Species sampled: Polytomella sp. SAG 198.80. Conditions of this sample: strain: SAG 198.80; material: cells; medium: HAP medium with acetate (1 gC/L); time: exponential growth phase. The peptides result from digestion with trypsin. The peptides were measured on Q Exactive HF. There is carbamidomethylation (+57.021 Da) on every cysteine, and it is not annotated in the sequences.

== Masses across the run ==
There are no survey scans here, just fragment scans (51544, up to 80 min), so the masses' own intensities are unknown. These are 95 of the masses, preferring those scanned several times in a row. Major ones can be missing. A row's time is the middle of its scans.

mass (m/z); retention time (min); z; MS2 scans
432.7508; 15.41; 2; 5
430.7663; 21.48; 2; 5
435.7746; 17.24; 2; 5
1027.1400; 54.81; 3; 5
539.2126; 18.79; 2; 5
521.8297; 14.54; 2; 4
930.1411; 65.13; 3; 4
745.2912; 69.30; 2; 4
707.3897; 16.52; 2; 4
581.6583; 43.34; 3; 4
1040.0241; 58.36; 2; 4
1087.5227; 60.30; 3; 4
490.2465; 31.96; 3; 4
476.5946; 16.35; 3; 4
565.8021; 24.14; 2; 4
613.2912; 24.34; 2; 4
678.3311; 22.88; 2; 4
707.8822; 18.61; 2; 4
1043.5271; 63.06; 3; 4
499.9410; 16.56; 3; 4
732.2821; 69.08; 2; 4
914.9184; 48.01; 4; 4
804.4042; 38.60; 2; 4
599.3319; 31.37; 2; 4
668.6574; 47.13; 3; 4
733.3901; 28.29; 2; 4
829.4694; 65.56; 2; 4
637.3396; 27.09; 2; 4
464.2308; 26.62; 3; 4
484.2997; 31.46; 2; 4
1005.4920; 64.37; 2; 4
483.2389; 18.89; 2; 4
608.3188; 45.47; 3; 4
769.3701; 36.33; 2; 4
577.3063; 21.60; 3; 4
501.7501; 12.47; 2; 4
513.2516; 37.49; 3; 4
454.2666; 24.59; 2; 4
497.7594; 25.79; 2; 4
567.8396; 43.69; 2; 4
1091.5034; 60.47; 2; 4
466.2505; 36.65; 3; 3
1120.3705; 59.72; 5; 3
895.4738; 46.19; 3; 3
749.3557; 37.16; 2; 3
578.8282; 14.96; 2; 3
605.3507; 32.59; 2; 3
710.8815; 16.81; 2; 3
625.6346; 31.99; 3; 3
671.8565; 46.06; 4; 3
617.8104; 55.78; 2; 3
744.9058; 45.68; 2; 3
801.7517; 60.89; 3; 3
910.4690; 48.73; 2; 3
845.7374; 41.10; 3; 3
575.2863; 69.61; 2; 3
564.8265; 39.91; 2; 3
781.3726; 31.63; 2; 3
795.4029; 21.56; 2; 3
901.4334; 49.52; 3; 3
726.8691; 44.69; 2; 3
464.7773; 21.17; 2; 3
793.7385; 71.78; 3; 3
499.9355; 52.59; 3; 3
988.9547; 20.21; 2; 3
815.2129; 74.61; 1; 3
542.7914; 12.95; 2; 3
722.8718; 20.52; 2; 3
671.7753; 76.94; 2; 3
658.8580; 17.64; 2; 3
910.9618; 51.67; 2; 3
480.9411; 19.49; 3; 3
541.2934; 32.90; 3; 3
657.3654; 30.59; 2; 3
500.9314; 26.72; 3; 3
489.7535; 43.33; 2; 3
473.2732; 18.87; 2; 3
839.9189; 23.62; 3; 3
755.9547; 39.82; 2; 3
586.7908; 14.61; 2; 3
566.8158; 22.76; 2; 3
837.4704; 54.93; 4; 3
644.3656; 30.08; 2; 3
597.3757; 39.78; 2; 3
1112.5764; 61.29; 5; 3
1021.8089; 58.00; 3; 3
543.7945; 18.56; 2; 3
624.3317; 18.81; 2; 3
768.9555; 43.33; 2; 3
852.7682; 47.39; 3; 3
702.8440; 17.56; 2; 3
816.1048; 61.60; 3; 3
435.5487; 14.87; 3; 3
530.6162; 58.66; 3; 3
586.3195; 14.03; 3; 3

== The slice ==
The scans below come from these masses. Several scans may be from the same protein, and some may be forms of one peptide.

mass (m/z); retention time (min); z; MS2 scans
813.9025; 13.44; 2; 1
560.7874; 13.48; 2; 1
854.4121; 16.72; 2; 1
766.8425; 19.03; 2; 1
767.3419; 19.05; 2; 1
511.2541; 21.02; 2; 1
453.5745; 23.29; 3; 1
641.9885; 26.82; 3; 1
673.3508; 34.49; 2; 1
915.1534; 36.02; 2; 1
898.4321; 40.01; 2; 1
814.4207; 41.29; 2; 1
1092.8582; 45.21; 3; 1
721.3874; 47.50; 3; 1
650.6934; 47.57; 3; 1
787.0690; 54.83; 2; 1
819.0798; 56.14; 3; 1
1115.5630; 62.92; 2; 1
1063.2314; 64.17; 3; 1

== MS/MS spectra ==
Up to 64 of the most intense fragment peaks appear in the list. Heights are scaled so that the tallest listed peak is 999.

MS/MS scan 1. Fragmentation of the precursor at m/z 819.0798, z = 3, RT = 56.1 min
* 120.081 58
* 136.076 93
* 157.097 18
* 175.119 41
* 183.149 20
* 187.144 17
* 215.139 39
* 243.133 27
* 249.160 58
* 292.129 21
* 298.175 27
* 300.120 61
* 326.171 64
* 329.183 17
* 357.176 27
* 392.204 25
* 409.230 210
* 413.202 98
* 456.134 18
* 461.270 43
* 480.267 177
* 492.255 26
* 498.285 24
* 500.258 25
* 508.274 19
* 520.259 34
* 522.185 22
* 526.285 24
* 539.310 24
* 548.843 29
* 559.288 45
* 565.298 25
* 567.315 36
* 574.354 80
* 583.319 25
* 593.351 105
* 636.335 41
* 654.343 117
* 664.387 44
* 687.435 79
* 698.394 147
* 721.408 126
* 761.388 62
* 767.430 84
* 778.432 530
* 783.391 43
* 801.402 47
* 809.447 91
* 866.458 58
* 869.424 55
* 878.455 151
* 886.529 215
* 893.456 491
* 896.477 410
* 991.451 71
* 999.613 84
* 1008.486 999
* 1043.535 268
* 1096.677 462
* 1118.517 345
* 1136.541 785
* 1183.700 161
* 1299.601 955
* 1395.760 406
Possible peptides: {"SPLDLGALEFLYQDDGGAIAPHR": "99%"}
From: Uncharacterized protein (PPAR00522_LOCUS14485, A0A7S0VCA6, Polytomella parva)
Assignments: 1008.486 (y(10)); 1299.601 (y(12)); 1136.541 (y(11)); 778.432 (y(8)); 893.456 (y(9)); 896.477 (b(9)); 1043.535 (b(10)); 409.230 (y(3)); 480.267 (y(4)); 878.455 (b(9)-H2O); 721.408 (y(7)); 654.343 (b(7)); 593.351 (y(5)); 413.202 (b(4)); 136.076 (immonium Y); 767.430 (b(8)); 991.451 (y(10)-NH3); 326.171 (int. PLD); 120.081 (immonium F); 664.387 (y(6)); 175.119 (y(1)); 636.335 (b(7)-H2O); 215.139 (int. LE-CO); 567.315 (int. PLDLGA); 298.175 (b(3)); 357.176 (int. DLGA); 243.133 (int. LE); 392.204 (y(3)-NH3); 565.298 (b(6)-H2O); 526.285 (b(5)); 522.185 (int. YQDD); 292.129 (int. YQ); 508.274 (b(5)-H2O); 157.097 (a(2))

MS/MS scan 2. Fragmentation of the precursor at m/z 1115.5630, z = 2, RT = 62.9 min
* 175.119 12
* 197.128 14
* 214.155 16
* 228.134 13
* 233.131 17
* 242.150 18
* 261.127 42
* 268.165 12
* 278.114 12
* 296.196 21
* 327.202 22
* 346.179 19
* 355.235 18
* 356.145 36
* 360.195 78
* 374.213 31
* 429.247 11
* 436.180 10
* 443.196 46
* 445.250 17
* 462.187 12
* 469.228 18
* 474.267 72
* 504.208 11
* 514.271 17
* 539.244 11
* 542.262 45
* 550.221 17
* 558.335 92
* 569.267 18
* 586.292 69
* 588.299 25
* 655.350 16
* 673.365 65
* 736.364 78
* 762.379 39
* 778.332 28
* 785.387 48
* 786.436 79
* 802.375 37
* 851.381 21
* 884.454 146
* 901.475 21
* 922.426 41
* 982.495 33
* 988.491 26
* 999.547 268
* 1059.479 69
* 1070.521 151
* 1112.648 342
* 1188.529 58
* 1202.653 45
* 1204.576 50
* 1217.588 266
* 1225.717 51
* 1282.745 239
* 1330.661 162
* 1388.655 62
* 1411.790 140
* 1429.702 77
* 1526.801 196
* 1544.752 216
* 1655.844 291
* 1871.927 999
Possible peptides: {"GSTESIEDEGIINVLDLVNGR": "99%"}
From: Uncharacterized protein (PPAR00522_LOCUS14485, A0A7S0VCA6, Polytomella parva)
Assignments: 1112.648 (y(10)); 1655.844 (y(15)); 999.547 (y(9)); 1282.745 (y(12)); 1526.801 (y(14)); 1411.790 (y(13)); 558.335 (y(5)); 786.436 (y(7)); 673.365 (y(6)); 1225.717 (y(11)); 327.202 (int. INV); 346.179 (y(3)); 445.250 (y(4)); 655.350 (y(6)-H2O); 462.187 (b(5)); 175.119 (y(1))

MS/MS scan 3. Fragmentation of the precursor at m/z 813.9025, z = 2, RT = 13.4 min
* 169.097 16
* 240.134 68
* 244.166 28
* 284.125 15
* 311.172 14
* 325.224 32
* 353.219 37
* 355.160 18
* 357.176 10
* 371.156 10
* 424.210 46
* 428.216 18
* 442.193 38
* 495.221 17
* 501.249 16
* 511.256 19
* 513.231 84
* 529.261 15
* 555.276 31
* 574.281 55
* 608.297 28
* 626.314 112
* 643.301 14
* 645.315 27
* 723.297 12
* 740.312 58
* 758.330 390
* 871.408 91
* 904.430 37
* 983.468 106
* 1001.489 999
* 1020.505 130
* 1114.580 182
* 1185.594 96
Possible peptides: {"ASDPAALPSTAATNDPK": "99%"}
From: Small-subunit processome Utp12 domain-containing protein (PPAR00522_LOCUS497, A0A7S0Y9E1, Polytomella parva)
Assignments: 1001.489 (y(10)); 1114.580 (y(11)); 626.314 (b(7)); 513.231 (b(6)); 240.134 (int. PAA); 574.281 (y(5)); 442.193 (b(5)); 353.219 (int. PAAL); 904.430 (y(9)); 608.297 (b(7)-H2O); 244.166 (y(2)); 645.315 (y(6)); 355.160 (int. DPAA); 428.216 (int. PSTAA); 495.221 (b(6)-H2O); 501.249 (y(10)²⁺); 169.097 (int. PA); 529.261 (int. PSTAAT); 284.125 (int. DPA); 357.176 (int. PSTA); 371.156 (b(4))

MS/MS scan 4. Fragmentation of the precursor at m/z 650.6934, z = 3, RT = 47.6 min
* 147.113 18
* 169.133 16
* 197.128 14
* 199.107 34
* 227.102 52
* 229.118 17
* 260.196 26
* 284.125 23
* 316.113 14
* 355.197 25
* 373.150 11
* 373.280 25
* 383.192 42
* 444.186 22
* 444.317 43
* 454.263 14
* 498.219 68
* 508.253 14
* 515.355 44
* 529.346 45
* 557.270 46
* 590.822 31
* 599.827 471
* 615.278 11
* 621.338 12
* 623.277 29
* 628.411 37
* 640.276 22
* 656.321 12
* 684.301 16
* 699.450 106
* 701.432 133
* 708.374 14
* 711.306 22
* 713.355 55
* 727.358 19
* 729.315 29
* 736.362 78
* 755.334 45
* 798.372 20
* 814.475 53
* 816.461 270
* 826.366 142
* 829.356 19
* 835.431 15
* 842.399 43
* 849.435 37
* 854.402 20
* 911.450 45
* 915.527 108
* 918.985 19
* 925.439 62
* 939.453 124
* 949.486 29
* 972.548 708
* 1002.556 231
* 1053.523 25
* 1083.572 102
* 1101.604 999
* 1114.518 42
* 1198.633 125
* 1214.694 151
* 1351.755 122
Possible peptides: {"IDEAVAHIVSTDAVQLLR": "99%"}
From: Small-subunit processome Utp12 domain-containing protein (PPAR00522_LOCUS497, A0A7S0Y9E1, Polytomella parva)
Assignments: 1002.556 (y(9)); 1214.694 (y(11)); 1351.755 (y(12)); 915.527 (y(8)); 699.450 (y(6)); 736.362 (b(7)); 814.475 (y(7)); 529.346 (y(4)); 628.411 (y(5)); 849.435 (b(8)); 918.985 (y(17)²⁺); 229.118 (b(2))

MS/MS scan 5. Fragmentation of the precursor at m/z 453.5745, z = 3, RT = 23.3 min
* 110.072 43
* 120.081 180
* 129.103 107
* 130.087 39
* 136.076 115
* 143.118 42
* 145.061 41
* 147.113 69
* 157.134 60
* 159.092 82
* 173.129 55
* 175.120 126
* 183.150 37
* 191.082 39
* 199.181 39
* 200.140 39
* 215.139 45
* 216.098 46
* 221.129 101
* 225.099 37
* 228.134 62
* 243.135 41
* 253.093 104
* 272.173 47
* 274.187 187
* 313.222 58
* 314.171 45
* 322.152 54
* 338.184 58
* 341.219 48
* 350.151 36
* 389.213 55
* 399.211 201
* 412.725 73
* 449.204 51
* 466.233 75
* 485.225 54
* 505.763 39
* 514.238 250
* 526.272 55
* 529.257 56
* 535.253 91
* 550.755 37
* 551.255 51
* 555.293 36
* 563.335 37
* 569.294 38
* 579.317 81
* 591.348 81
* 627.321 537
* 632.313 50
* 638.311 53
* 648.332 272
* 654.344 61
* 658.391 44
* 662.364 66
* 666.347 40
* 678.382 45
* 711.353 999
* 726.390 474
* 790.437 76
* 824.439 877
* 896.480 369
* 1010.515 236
Possible peptides: {"IAYWLGQHDVR selected as M+1": "99%"}
From: SRP54-type proteins GTP-binding domain-containing protein (PPAR00522_LOCUS16690, A0A7S0V9Z3, Polytomella parva)
Assignments: 711.353 (y(6)); 824.439 (y(7)); 1010.515 (y(8)); 274.187 (y(2)); 175.120 (y(1)); 136.076 (immonium Y); 159.092 (immonium W); 412.725 (y(7)²⁺); 157.134 (a(2)); 526.272 (y(4)); 389.213 (y(3)); 110.072 (immonium H); 505.763 (y(8)²⁺)

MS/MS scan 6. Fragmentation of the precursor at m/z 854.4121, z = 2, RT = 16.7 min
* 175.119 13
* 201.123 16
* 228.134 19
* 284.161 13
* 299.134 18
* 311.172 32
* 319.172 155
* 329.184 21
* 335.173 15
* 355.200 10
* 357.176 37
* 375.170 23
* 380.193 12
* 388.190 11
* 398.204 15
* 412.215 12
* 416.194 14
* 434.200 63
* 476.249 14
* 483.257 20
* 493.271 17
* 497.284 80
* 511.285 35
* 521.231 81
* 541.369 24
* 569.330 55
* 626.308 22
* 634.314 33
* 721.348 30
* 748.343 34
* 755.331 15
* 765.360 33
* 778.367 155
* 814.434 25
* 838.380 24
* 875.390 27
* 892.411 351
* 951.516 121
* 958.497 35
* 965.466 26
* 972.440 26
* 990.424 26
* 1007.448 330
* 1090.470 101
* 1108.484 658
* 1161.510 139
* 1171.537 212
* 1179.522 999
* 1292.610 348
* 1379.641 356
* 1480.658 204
Possible peptides: {"GAVTSLATDNGSLSN(deam)GSR": "99%"}
From: Uncharacterized protein (PPAR00522_LOCUS14485, A0A7S0VCA6, Polytomella parva)
Assignments: 1179.522 (y(12)); 1108.484 (y(11)); 1379.641 (y(14)); 892.411 (y(9)); 1292.610 (y(13)); 1007.448 (y(10)); 319.172 (y(3)); 778.367 (y(8)); 1161.510 (y(12)-H2O); 1090.470 (y(11)-H2O); 521.231 (y(5)); 434.200 (y(4)); 511.285 (b(6)-H2O); 634.314 (y(6)); 311.172 (b(4)-H2O); 721.348 (y(7)); 875.390 (y(9)-NH3); 329.184 (b(4)); 228.134 (b(3)); 201.123 (int. VT); 398.204 (b(5)-H2O); 175.119 (y(1))

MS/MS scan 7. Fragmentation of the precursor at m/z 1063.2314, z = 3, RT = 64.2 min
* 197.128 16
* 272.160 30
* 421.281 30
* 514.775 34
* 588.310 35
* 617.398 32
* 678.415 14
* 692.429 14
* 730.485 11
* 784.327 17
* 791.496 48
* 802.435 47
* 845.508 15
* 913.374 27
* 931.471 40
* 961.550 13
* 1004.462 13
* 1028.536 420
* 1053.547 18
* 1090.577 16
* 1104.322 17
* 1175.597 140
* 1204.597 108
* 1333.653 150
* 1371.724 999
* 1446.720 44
Possible peptides: {"TAVVPPILPVIDDEDEIPVFPEGEASLGLR": "90%"}
From: Small-subunit processome Utp12 domain-containing protein (PPAR00522_LOCUS497, A0A7S0Y9E1, Polytomella parva)
Assignments: 1371.724 (y(13)); 1028.536 (y(10)); 1175.597 (y(11)); 791.496 (b(8)); 802.435 (y(8)); 931.471 (y(9)); 588.310 (y(11)²⁺); 514.775 (y(10)²⁺); 617.398 (int. PPILPV); 421.281 (int. PPIL); 272.160 (b(3)); 197.128 (int. VP); 678.415 (b(7))

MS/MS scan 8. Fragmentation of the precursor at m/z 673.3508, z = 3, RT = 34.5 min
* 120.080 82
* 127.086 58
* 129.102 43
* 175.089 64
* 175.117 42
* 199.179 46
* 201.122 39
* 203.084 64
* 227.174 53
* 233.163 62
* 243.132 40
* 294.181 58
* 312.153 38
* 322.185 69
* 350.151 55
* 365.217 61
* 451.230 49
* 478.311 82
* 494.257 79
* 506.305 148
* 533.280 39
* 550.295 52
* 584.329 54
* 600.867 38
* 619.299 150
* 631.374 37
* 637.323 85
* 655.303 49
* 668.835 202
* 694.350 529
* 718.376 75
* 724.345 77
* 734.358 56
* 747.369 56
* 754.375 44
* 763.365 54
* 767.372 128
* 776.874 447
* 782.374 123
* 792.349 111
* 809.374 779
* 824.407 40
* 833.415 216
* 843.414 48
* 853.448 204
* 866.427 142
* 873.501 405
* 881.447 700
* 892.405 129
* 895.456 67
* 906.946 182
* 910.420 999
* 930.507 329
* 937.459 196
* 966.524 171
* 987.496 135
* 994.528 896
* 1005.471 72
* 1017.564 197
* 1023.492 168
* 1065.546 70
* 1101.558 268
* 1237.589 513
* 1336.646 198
Possible peptides: {"VLVGHPDYIITN(deam)GSVEFR selected as M+1": "90%"}
From: ABC superfamily ATPase (A6XGR7, Polytomella parva)
Assignments: 910.420 (y(8)); 994.528 (b(9)); 809.374 (y(7)); 881.447 (b(8)); 694.350 (y(6)); 853.448 (a(8)); 506.305 (b(5)); 892.405 (y(8)-H2O); 792.349 (y(7)-NH3); 637.323 (y(5)); 120.080 (immonium F); 478.311 (a(5)); 322.185 (y(2)); 747.369 (y(13)-H2O²⁺); 227.174 (int. II); 550.295 (y(4)); 451.230 (y(3)); 199.179 (int. II-CO); 175.117 (y(1))

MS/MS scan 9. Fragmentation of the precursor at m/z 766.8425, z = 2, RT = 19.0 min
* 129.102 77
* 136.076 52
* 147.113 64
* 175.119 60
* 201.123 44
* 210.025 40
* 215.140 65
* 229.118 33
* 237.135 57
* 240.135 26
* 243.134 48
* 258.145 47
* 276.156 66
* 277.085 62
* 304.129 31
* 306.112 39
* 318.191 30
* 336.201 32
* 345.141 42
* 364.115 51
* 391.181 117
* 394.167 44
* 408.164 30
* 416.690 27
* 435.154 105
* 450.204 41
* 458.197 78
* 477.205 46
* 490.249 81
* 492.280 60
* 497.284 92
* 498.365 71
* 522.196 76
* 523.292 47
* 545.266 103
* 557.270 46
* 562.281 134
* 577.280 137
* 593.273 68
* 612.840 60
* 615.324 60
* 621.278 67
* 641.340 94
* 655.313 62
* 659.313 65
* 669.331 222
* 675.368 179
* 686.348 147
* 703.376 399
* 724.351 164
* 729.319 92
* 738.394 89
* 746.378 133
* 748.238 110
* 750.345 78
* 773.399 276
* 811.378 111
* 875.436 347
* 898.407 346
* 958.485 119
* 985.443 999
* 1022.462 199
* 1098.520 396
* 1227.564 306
Possible peptides: {"ASM(ox)ELSSSFSVDEK": "99%"}
From: Small-subunit processome Utp12 domain-containing protein (PPAR00522_LOCUS497, A0A7S0Y9E1, Polytomella parva)
Assignments: 985.443 (y(9)); 1098.520 (y(10)); 898.407 (y(8)); 1227.564 (y(11)); 724.351 (y(6)); 577.280 (y(5)); 391.181 (y(3)); 811.378 (y(7)); 435.154 (b(4)); 490.249 (y(4)); 129.102 (y(1)-H2O); 276.156 (y(2)); 147.113 (y(1)); 364.115 (int. SM(ox)E); 258.145 (y(2)-H2O); 306.112 (b(3))

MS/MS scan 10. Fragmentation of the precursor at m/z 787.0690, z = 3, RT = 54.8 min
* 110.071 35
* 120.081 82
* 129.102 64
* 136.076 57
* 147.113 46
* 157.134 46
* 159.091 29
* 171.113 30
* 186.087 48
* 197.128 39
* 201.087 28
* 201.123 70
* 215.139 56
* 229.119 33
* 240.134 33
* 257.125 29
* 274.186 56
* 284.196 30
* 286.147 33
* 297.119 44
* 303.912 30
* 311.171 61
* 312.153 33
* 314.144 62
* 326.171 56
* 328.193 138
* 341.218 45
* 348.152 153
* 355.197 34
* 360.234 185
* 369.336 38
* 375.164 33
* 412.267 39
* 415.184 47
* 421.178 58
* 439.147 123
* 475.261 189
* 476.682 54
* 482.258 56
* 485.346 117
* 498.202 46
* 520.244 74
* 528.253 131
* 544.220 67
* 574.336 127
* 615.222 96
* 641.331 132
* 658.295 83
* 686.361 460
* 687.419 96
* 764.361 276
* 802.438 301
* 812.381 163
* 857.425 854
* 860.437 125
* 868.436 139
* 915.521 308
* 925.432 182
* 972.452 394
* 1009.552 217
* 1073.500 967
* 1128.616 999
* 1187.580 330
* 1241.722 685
Compared with scan 2, the neutral mass is about 129.07 Da heavier. Moved by the same mass: scan 2's y(3) to 475.261 (y(4) here), y(4) to 574.336 (y(5) here), y(5) to 687.419 (y(6) here), y(6) to 802.438 (y(7) here), y(7) to 915.521 (y(8) here).
Possible peptides: {"GSTESIEDEGIINVLDLVN(deam)GRK": "90%"}
From: Uncharacterized protein (PPAR00522_LOCUS14485, A0A7S0VCA6, Polytomella parva)
Assignments: 1128.616 (y(10)); 1241.722 (y(11)); 915.521 (y(8)); 802.438 (y(7)); 475.261 (y(4)); 360.234 (y(3)); 574.336 (y(5)); 687.419 (y(6)); 129.102 (y(1)-H2O); 415.184 (int. DEGI); 147.113 (y(1)); 341.218 (int. IIN); 284.196 (int. GII)

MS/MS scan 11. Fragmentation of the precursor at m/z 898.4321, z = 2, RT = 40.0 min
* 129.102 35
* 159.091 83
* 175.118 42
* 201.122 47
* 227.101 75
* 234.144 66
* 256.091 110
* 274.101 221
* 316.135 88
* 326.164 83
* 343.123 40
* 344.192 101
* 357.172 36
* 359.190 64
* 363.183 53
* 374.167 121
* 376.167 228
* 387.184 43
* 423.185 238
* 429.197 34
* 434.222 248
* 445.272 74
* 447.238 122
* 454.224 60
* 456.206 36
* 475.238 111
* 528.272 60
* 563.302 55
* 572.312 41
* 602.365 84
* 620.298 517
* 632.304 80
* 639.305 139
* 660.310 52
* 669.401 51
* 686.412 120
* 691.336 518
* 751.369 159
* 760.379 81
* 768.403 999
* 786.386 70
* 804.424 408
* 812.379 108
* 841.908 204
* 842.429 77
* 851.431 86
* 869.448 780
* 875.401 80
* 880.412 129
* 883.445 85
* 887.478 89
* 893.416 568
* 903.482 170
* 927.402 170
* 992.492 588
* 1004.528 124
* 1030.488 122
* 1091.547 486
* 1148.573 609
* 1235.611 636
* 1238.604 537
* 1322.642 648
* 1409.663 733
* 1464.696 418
Possible peptides: {"ASDLSSSGSTVLAWAESK": "99%"}
From: Small-subunit processome Utp12 domain-containing protein (PPAR00522_LOCUS497, A0A7S0Y9E1, Polytomella parva)
Assignments: 1409.663 (y(14)); 1322.642 (y(13)); 1235.611 (y(12)); 1148.573 (y(11)); 691.336 (y(6)); 620.298 (y(5)); 1091.547 (y(10)); 804.424 (y(7)); 434.222 (y(4)); 274.101 (b(3)); 903.482 (y(8)); 1004.528 (y(9)); 256.091 (b(3)-H2O); 159.091 (immonium W); 234.144 (y(2)); 359.190 (a(4)); 363.183 (y(3)); 387.184 (b(4)); 456.206 (b(5)-H2O); 129.102 (y(1)-H2O)

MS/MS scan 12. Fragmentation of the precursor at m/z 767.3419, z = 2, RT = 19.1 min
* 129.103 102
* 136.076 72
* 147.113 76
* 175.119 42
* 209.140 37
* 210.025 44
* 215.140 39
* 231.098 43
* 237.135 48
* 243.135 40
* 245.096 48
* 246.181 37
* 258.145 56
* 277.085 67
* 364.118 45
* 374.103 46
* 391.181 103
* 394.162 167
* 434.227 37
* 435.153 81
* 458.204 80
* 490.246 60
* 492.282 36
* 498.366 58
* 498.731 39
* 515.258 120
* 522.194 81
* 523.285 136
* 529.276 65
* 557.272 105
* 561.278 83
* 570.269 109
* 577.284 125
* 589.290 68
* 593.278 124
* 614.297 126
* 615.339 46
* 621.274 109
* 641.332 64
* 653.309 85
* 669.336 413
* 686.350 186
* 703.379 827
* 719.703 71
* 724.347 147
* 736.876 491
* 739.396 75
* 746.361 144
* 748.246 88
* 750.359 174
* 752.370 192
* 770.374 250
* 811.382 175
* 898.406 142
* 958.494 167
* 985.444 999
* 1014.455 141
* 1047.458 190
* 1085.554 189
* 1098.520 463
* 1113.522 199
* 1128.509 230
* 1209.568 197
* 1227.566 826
Possible peptides: {"ASM(ox)ELSSSFSVDEK selected as M+1": "99%"}
From: Small-subunit processome Utp12 domain-containing protein (PPAR00522_LOCUS497, A0A7S0Y9E1, Polytomella parva)
Assignments: 985.444 (y(9)); 1227.566 (y(11)); 1098.520 (y(10)); 1209.568 (y(11)-H2O); 811.382 (y(7)); 724.347 (y(6)); 898.406 (y(8)); 614.297 (y(11)²⁺); 577.284 (y(5)); 391.181 (y(3)); 129.103 (y(1)-H2O); 435.153 (b(4)); 147.113 (y(1)); 490.246 (y(4)); 258.145 (y(2)-H2O); 364.118 (int. SM(ox)E)

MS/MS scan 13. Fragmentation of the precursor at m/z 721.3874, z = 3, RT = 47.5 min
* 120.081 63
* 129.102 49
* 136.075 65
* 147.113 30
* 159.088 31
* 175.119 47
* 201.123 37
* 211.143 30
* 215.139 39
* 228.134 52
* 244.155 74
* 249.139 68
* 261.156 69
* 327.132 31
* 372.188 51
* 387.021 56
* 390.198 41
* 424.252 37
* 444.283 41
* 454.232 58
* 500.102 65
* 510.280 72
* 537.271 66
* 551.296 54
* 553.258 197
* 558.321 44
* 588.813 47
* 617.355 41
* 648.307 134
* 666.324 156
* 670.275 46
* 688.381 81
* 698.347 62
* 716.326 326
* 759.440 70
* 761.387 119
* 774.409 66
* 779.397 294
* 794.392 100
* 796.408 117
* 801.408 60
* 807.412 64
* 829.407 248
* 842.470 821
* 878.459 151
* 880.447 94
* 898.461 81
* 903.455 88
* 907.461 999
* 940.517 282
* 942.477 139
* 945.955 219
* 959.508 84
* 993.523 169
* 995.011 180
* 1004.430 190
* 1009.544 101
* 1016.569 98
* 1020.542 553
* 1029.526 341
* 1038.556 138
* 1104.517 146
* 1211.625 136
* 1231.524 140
Possible peptides: {"IEQAHSLQIISLLYYENK": "99%"}
From: Uncharacterized protein (PPAR00522_LOCUS14485, A0A7S0VCA6, Polytomella parva)
Assignments: 907.461 (b(8)); 1020.542 (b(9)); 1029.526 (y(8)); 716.326 (y(5)); 779.397 (b(7)); 829.407 (y(6)); 553.258 (y(4)); 666.324 (b(6)); 878.459 (b(15)-NH3²⁺); 942.477 (y(7)); 648.307 (b(6)-H2O); 761.387 (b(7)-H2O); 261.156 (y(2)); 136.075 (immonium Y); 454.232 (b(8)²⁺); 372.188 (y(3)-H2O); 129.102 (y(1)-H2O); 558.321 (b(10)-H2O²⁺); 390.198 (y(3)); 215.139 (a(2)); 201.123 (int. SL); 327.132 (int. YY); 147.113 (y(1))

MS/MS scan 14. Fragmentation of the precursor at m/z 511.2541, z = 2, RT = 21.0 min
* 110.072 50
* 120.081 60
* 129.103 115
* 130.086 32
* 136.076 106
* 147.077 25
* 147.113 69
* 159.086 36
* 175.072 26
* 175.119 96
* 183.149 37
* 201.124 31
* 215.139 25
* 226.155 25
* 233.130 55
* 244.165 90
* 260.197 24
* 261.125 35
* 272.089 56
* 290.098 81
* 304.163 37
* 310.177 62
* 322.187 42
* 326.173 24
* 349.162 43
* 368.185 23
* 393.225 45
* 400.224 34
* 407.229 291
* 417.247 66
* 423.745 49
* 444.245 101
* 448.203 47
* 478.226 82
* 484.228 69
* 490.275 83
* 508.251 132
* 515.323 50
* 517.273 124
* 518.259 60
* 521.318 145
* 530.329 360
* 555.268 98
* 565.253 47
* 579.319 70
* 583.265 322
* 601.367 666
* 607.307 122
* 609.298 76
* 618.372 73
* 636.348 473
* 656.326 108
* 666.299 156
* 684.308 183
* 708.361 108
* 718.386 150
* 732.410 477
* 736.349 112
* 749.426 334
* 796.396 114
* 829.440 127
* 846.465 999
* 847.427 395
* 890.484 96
Possible peptides: {"SSDMALLER": "99%"}
From: Small-subunit processome Utp12 domain-containing protein (PPAR00522_LOCUS497, A0A7S0Y9E1, Polytomella parva)
Assignments: 601.367 (y(5)); 732.410 (y(6)); 847.427 (y(7)); 530.329 (y(4)); 175.119 (y(1)); 290.098 (b(3)); 417.247 (y(3)); 272.089 (b(3)-H2O); 304.163 (y(2)); 400.224 (y(3)-NH3); 175.072 (b(2)); 147.077 (a(2))

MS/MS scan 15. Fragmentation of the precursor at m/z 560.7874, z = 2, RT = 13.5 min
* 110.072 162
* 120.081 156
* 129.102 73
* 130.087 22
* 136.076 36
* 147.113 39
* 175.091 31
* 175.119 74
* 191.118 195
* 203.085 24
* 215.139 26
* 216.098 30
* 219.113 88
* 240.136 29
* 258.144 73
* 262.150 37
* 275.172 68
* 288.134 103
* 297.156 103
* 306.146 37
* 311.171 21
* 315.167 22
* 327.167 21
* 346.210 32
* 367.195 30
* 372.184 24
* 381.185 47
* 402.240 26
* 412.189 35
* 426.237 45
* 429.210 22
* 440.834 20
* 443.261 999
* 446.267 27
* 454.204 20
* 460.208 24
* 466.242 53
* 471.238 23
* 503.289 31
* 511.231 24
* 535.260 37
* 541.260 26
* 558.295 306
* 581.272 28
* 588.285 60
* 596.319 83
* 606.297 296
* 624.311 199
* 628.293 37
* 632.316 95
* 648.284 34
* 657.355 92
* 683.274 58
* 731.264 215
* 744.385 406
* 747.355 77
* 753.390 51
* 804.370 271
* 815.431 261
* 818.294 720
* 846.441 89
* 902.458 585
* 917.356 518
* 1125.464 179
Possible peptides: {"AFSASVDPAQK": "99%"}
From: Small-subunit processome Utp12 domain-containing protein (PPAR00522_LOCUS497, A0A7S0Y9E1, Polytomella parva)
Assignments: 443.261 (y(4)); 902.458 (y(9)); 744.385 (y(7)); 558.295 (y(5)); 815.431 (y(8)); 191.118 (a(2)); 120.081 (immonium F); 288.134 (b(3)-H2O); 297.156 (int. PAQ); 657.355 (y(6)); 219.113 (b(2)); 258.144 (y(2)-NH3); 129.102 (y(1)-H2O); 275.172 (y(2)); 426.237 (y(4)-NH3); 147.113 (y(1)); 306.146 (b(3)); 346.210 (y(3)); 541.260 (y(5)-NH3); 130.087 (y(1)-NH3)

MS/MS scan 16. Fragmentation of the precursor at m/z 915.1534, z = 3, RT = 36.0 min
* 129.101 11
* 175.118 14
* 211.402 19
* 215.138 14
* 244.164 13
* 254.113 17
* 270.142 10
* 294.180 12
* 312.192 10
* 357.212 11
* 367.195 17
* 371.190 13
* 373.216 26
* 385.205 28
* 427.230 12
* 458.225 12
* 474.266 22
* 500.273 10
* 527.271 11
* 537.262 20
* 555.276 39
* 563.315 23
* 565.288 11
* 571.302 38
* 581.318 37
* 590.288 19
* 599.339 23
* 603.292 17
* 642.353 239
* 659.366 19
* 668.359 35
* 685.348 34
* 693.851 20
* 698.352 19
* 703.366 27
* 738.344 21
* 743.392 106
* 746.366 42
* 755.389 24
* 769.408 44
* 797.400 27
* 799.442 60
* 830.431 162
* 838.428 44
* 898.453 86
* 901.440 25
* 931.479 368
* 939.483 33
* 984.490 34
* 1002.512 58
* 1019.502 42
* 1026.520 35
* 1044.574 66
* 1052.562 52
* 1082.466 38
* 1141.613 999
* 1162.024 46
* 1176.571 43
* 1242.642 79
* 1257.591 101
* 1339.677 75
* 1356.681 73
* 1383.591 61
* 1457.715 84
Possible peptides: {"LTPSSLPTTATTLTNTPITSTPATPTR selected as M+2": "85%", "LTPSSLPTTATTLTN(deam)TPITSTPATPTR selected as M+1": "5%"}
The 1 Da shift has two readings: isotope or deamidation.
From: Small-subunit processome Utp12 domain-containing protein (PPAR00522_LOCUS497, A0A7S0Y9E1, Polytomella parva)
Assignments for the leading candidate: 1141.613 (y(11)); 931.479 (y(9)); 642.353 (y(6)); 830.431 (y(8)); 743.392 (y(7)); 1339.677 (y(13)-NH3); 1044.574 (y(10)); 1052.562 (b(11)-H2O); 571.302 (y(11)²⁺); 581.318 (b(6)-H2O); 385.205 (int. PSSL); 373.216 (y(3)); 599.339 (b(6)); 474.266 (y(4)); 367.195 (int. PATP); 175.118 (y(1)); 215.138 (b(2)); 371.190 (int. PTTA); 294.180 (b(3)-H2O); 312.192 (b(3)); 270.142 (int. TPA)

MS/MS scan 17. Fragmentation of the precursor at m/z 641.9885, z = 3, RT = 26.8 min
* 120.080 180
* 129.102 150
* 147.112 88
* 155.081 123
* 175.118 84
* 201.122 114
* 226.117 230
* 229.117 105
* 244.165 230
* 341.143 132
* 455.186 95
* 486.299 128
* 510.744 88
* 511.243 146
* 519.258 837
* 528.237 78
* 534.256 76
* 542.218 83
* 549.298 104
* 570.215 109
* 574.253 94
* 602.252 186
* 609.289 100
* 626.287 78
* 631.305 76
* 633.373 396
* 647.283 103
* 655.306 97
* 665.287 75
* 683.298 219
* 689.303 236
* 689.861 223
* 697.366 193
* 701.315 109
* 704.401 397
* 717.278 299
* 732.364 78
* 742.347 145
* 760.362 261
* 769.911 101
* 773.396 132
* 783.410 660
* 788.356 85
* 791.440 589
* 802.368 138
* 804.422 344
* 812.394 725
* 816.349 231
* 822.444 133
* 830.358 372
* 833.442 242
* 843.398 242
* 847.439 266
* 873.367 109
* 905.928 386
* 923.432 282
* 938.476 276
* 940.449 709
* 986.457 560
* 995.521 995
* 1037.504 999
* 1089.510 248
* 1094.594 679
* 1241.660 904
Possible peptides: {"LDETSHFVGFSAFNKPK": "99%"}
From: Uncharacterized protein (PPAR00522_LOCUS14485, A0A7S0VCA6, Polytomella parva)
Assignments: 995.521 (y(9)); 1241.660 (y(11)); 1094.594 (y(10)); 791.440 (y(7)); 986.457 (b(9)); 704.401 (y(6)); 633.373 (y(5)); 905.928 (y(16)²⁺); 830.358 (b(7)); 244.165 (y(2)); 689.861 (y(12)²⁺); 683.298 (b(6)); 120.080 (immonium F); 129.102 (y(1)-H2O); 802.368 (a(7)); 486.299 (y(4)); 201.122 (a(2)); 229.117 (b(2)); 455.186 (int. ETSH); 147.112 (y(1)); 528.237 (b(5)-H2O); 665.287 (b(6)-H2O)

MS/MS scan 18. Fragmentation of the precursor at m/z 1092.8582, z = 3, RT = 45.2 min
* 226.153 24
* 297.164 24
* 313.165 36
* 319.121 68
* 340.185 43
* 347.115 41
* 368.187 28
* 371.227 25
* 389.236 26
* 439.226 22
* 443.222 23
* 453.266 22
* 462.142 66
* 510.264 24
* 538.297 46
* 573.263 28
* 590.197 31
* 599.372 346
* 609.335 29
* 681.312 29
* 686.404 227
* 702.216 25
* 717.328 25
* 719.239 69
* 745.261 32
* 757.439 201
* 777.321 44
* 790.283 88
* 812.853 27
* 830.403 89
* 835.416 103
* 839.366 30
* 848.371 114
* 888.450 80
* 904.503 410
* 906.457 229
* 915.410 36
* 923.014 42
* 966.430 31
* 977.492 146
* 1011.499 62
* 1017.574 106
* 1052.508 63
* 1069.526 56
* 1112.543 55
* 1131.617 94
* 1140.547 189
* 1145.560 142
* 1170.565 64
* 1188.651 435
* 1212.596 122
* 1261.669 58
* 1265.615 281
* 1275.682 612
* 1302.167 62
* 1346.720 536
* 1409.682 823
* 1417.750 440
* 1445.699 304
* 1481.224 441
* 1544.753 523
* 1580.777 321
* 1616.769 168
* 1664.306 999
Possible peptides: {"CWDQEAPKPNTPEAAYAASGNLFASPIELK selected as M+1": "99%"}
From: Uncharacterized protein (PPAR00522_LOCUS14485, A0A7S0VCA6, Polytomella parva)
Assignments: 1275.682 (y(12)); 1346.720 (y(13)); 1417.750 (y(14)); 1188.651 (y(11)); 904.503 (y(8)); 599.372 (y(5)); 686.404 (y(6)); 757.439 (y(7)); 848.371 (b(15)²⁺); 790.283 (b(6)); 719.239 (b(5)); 319.121 (a(2)); 462.142 (b(3)); 538.297 (int. PKPNT); 340.185 (int. PIE); 347.115 (b(2)); 590.197 (b(4)); 839.366 (b(15)-H2O²⁺); 812.853 (b(14)²⁺); 389.236 (y(3)); 702.216 (b(5)-NH3); 371.227 (y(3)-H2O); 453.266 (int. PIEL)

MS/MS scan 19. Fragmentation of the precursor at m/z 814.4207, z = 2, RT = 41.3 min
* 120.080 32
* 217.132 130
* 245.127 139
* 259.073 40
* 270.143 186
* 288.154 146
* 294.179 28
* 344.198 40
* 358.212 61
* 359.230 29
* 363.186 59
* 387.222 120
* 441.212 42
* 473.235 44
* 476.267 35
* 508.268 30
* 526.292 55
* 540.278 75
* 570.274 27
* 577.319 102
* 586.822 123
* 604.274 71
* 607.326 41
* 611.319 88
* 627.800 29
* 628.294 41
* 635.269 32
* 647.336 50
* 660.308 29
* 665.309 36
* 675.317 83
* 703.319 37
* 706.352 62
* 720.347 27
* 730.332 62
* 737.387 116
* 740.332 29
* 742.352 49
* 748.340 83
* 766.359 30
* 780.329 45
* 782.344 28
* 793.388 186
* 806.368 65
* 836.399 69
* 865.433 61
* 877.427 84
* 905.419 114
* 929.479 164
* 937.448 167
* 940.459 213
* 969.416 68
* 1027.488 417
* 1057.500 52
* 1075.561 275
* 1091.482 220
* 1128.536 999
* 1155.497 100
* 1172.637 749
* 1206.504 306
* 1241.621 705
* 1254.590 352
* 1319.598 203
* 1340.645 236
Possible peptides: {"SSLVITSFSETLSEK": "99%"}
From: Small-subunit processome Utp12 domain-containing protein (PPAR00522_LOCUS497, A0A7S0Y9E1, Polytomella parva)
Assignments: 1128.536 (y(10)); 1241.621 (y(11)); 1027.488 (y(9)); 940.459 (y(8)); 793.388 (y(7)); 270.143 (b(3)-H2O); 288.154 (b(3)); 387.222 (b(4)); 577.319 (y(5)); 706.352 (y(6)); 363.186 (y(3)); 476.267 (y(4)); 120.080 (immonium F)

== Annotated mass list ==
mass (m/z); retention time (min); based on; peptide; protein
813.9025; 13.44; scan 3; ASDPAALPSTAATNDPK; Small-subunit processome Utp12 domain-containing protein (A0A7S0Y9E1)
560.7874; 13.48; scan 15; AFSASVDPAQK; Small-subunit processome Utp12 domain-containing protein (A0A7S0Y9E1)
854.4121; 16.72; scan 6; GAVTSLATDNGSLSN(deam)GSR; Uncharacterized protein (A0A7S0VCA6)
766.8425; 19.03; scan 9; ASM(ox)ELSSSFSVDEK; Small-subunit processome Utp12 domain-containing protein (A0A7S0Y9E1)
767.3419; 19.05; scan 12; ASM(ox)ELSSSFSVDEK selected as M+1; Small-subunit processome Utp12 domain-containing protein (A0A7S0Y9E1)
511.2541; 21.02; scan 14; SSDMALLER; Small-subunit processome Utp12 domain-containing protein (A0A7S0Y9E1)
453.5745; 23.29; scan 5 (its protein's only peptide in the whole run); IAYWLGQHDVR selected as M+1; SRP54-type proteins GTP-binding domain-containing protein (A0A7S0V9Z3) (rests on one peptide)
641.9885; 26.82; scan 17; LDETSHFVGFSAFNKPK; Uncharacterized protein (A0A7S0VCA6)
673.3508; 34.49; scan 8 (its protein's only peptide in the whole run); VLVGHPDYIITN(deam)GSVEFR selected as M+1; ABC superfamily ATPase (A6XGR7) (rests on one peptide)
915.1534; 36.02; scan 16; LTPSSLPTTATTLTNTPITSTPATPTR selected as M+2; Small-subunit processome Utp12 domain-containing protein (A0A7S0Y9E1)
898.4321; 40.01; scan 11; ASDLSSSGSTVLAWAESK; Small-subunit processome Utp12 domain-containing protein (A0A7S0Y9E1)
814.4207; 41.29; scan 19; SSLVITSFSETLSEK; Small-subunit processome Utp12 domain-containing protein (A0A7S0Y9E1)
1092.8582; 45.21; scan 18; CWDQEAPKPNTPEAAYAASGNLFASPIELK selected as M+1; Uncharacterized protein (A0A7S0VCA6)
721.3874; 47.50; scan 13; IEQAHSLQIISLLYYENK; Uncharacterized protein (A0A7S0VCA6)
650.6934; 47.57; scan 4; IDEAVAHIVSTDAVQLLR; Small-subunit processome Utp12 domain-containing protein (A0A7S0Y9E1)
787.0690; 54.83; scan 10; GSTESIEDEGIINVLDLVN(deam)GRK; Uncharacterized protein (A0A7S0VCA6)
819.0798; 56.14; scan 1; SPLDLGALEFLYQDDGGAIAPHR; Uncharacterized protein (A0A7S0VCA6)
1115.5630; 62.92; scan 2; GSTESIEDEGIINVLDLVNGR; Uncharacterized protein (A0A7S0VCA6)
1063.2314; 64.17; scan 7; TAVVPPILPVIDDEDEIPVFPEGEASLGLR; Small-subunit processome Utp12 domain-containing protein (A0A7S0Y9E1)

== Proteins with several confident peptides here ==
- Scans 1, 2, 6, 10, 13, 17 and 18: 7 peptides of Uncharacterized protein (PPAR00522_LOCUS14485, A0A7S0VCA6, Polytomella parva). These scans cover residues 116-132, 210-231, 239-256, 270-299, 346-363 and 384-406 of its 410 residues.
- Scans 3, 4, 7, 9, 11, 12, 14, 15, 16 and 19: 9 peptides of Small-subunit processome Utp12 domain-containing protein (PPAR00522_LOCUS497, A0A7S0Y9E1, Polytomella parva). These scans cover residues 6-19, 47-64, 111-136, 232-258, 513-529, 538-567, 670-678 and 723-740 of its 895 residues.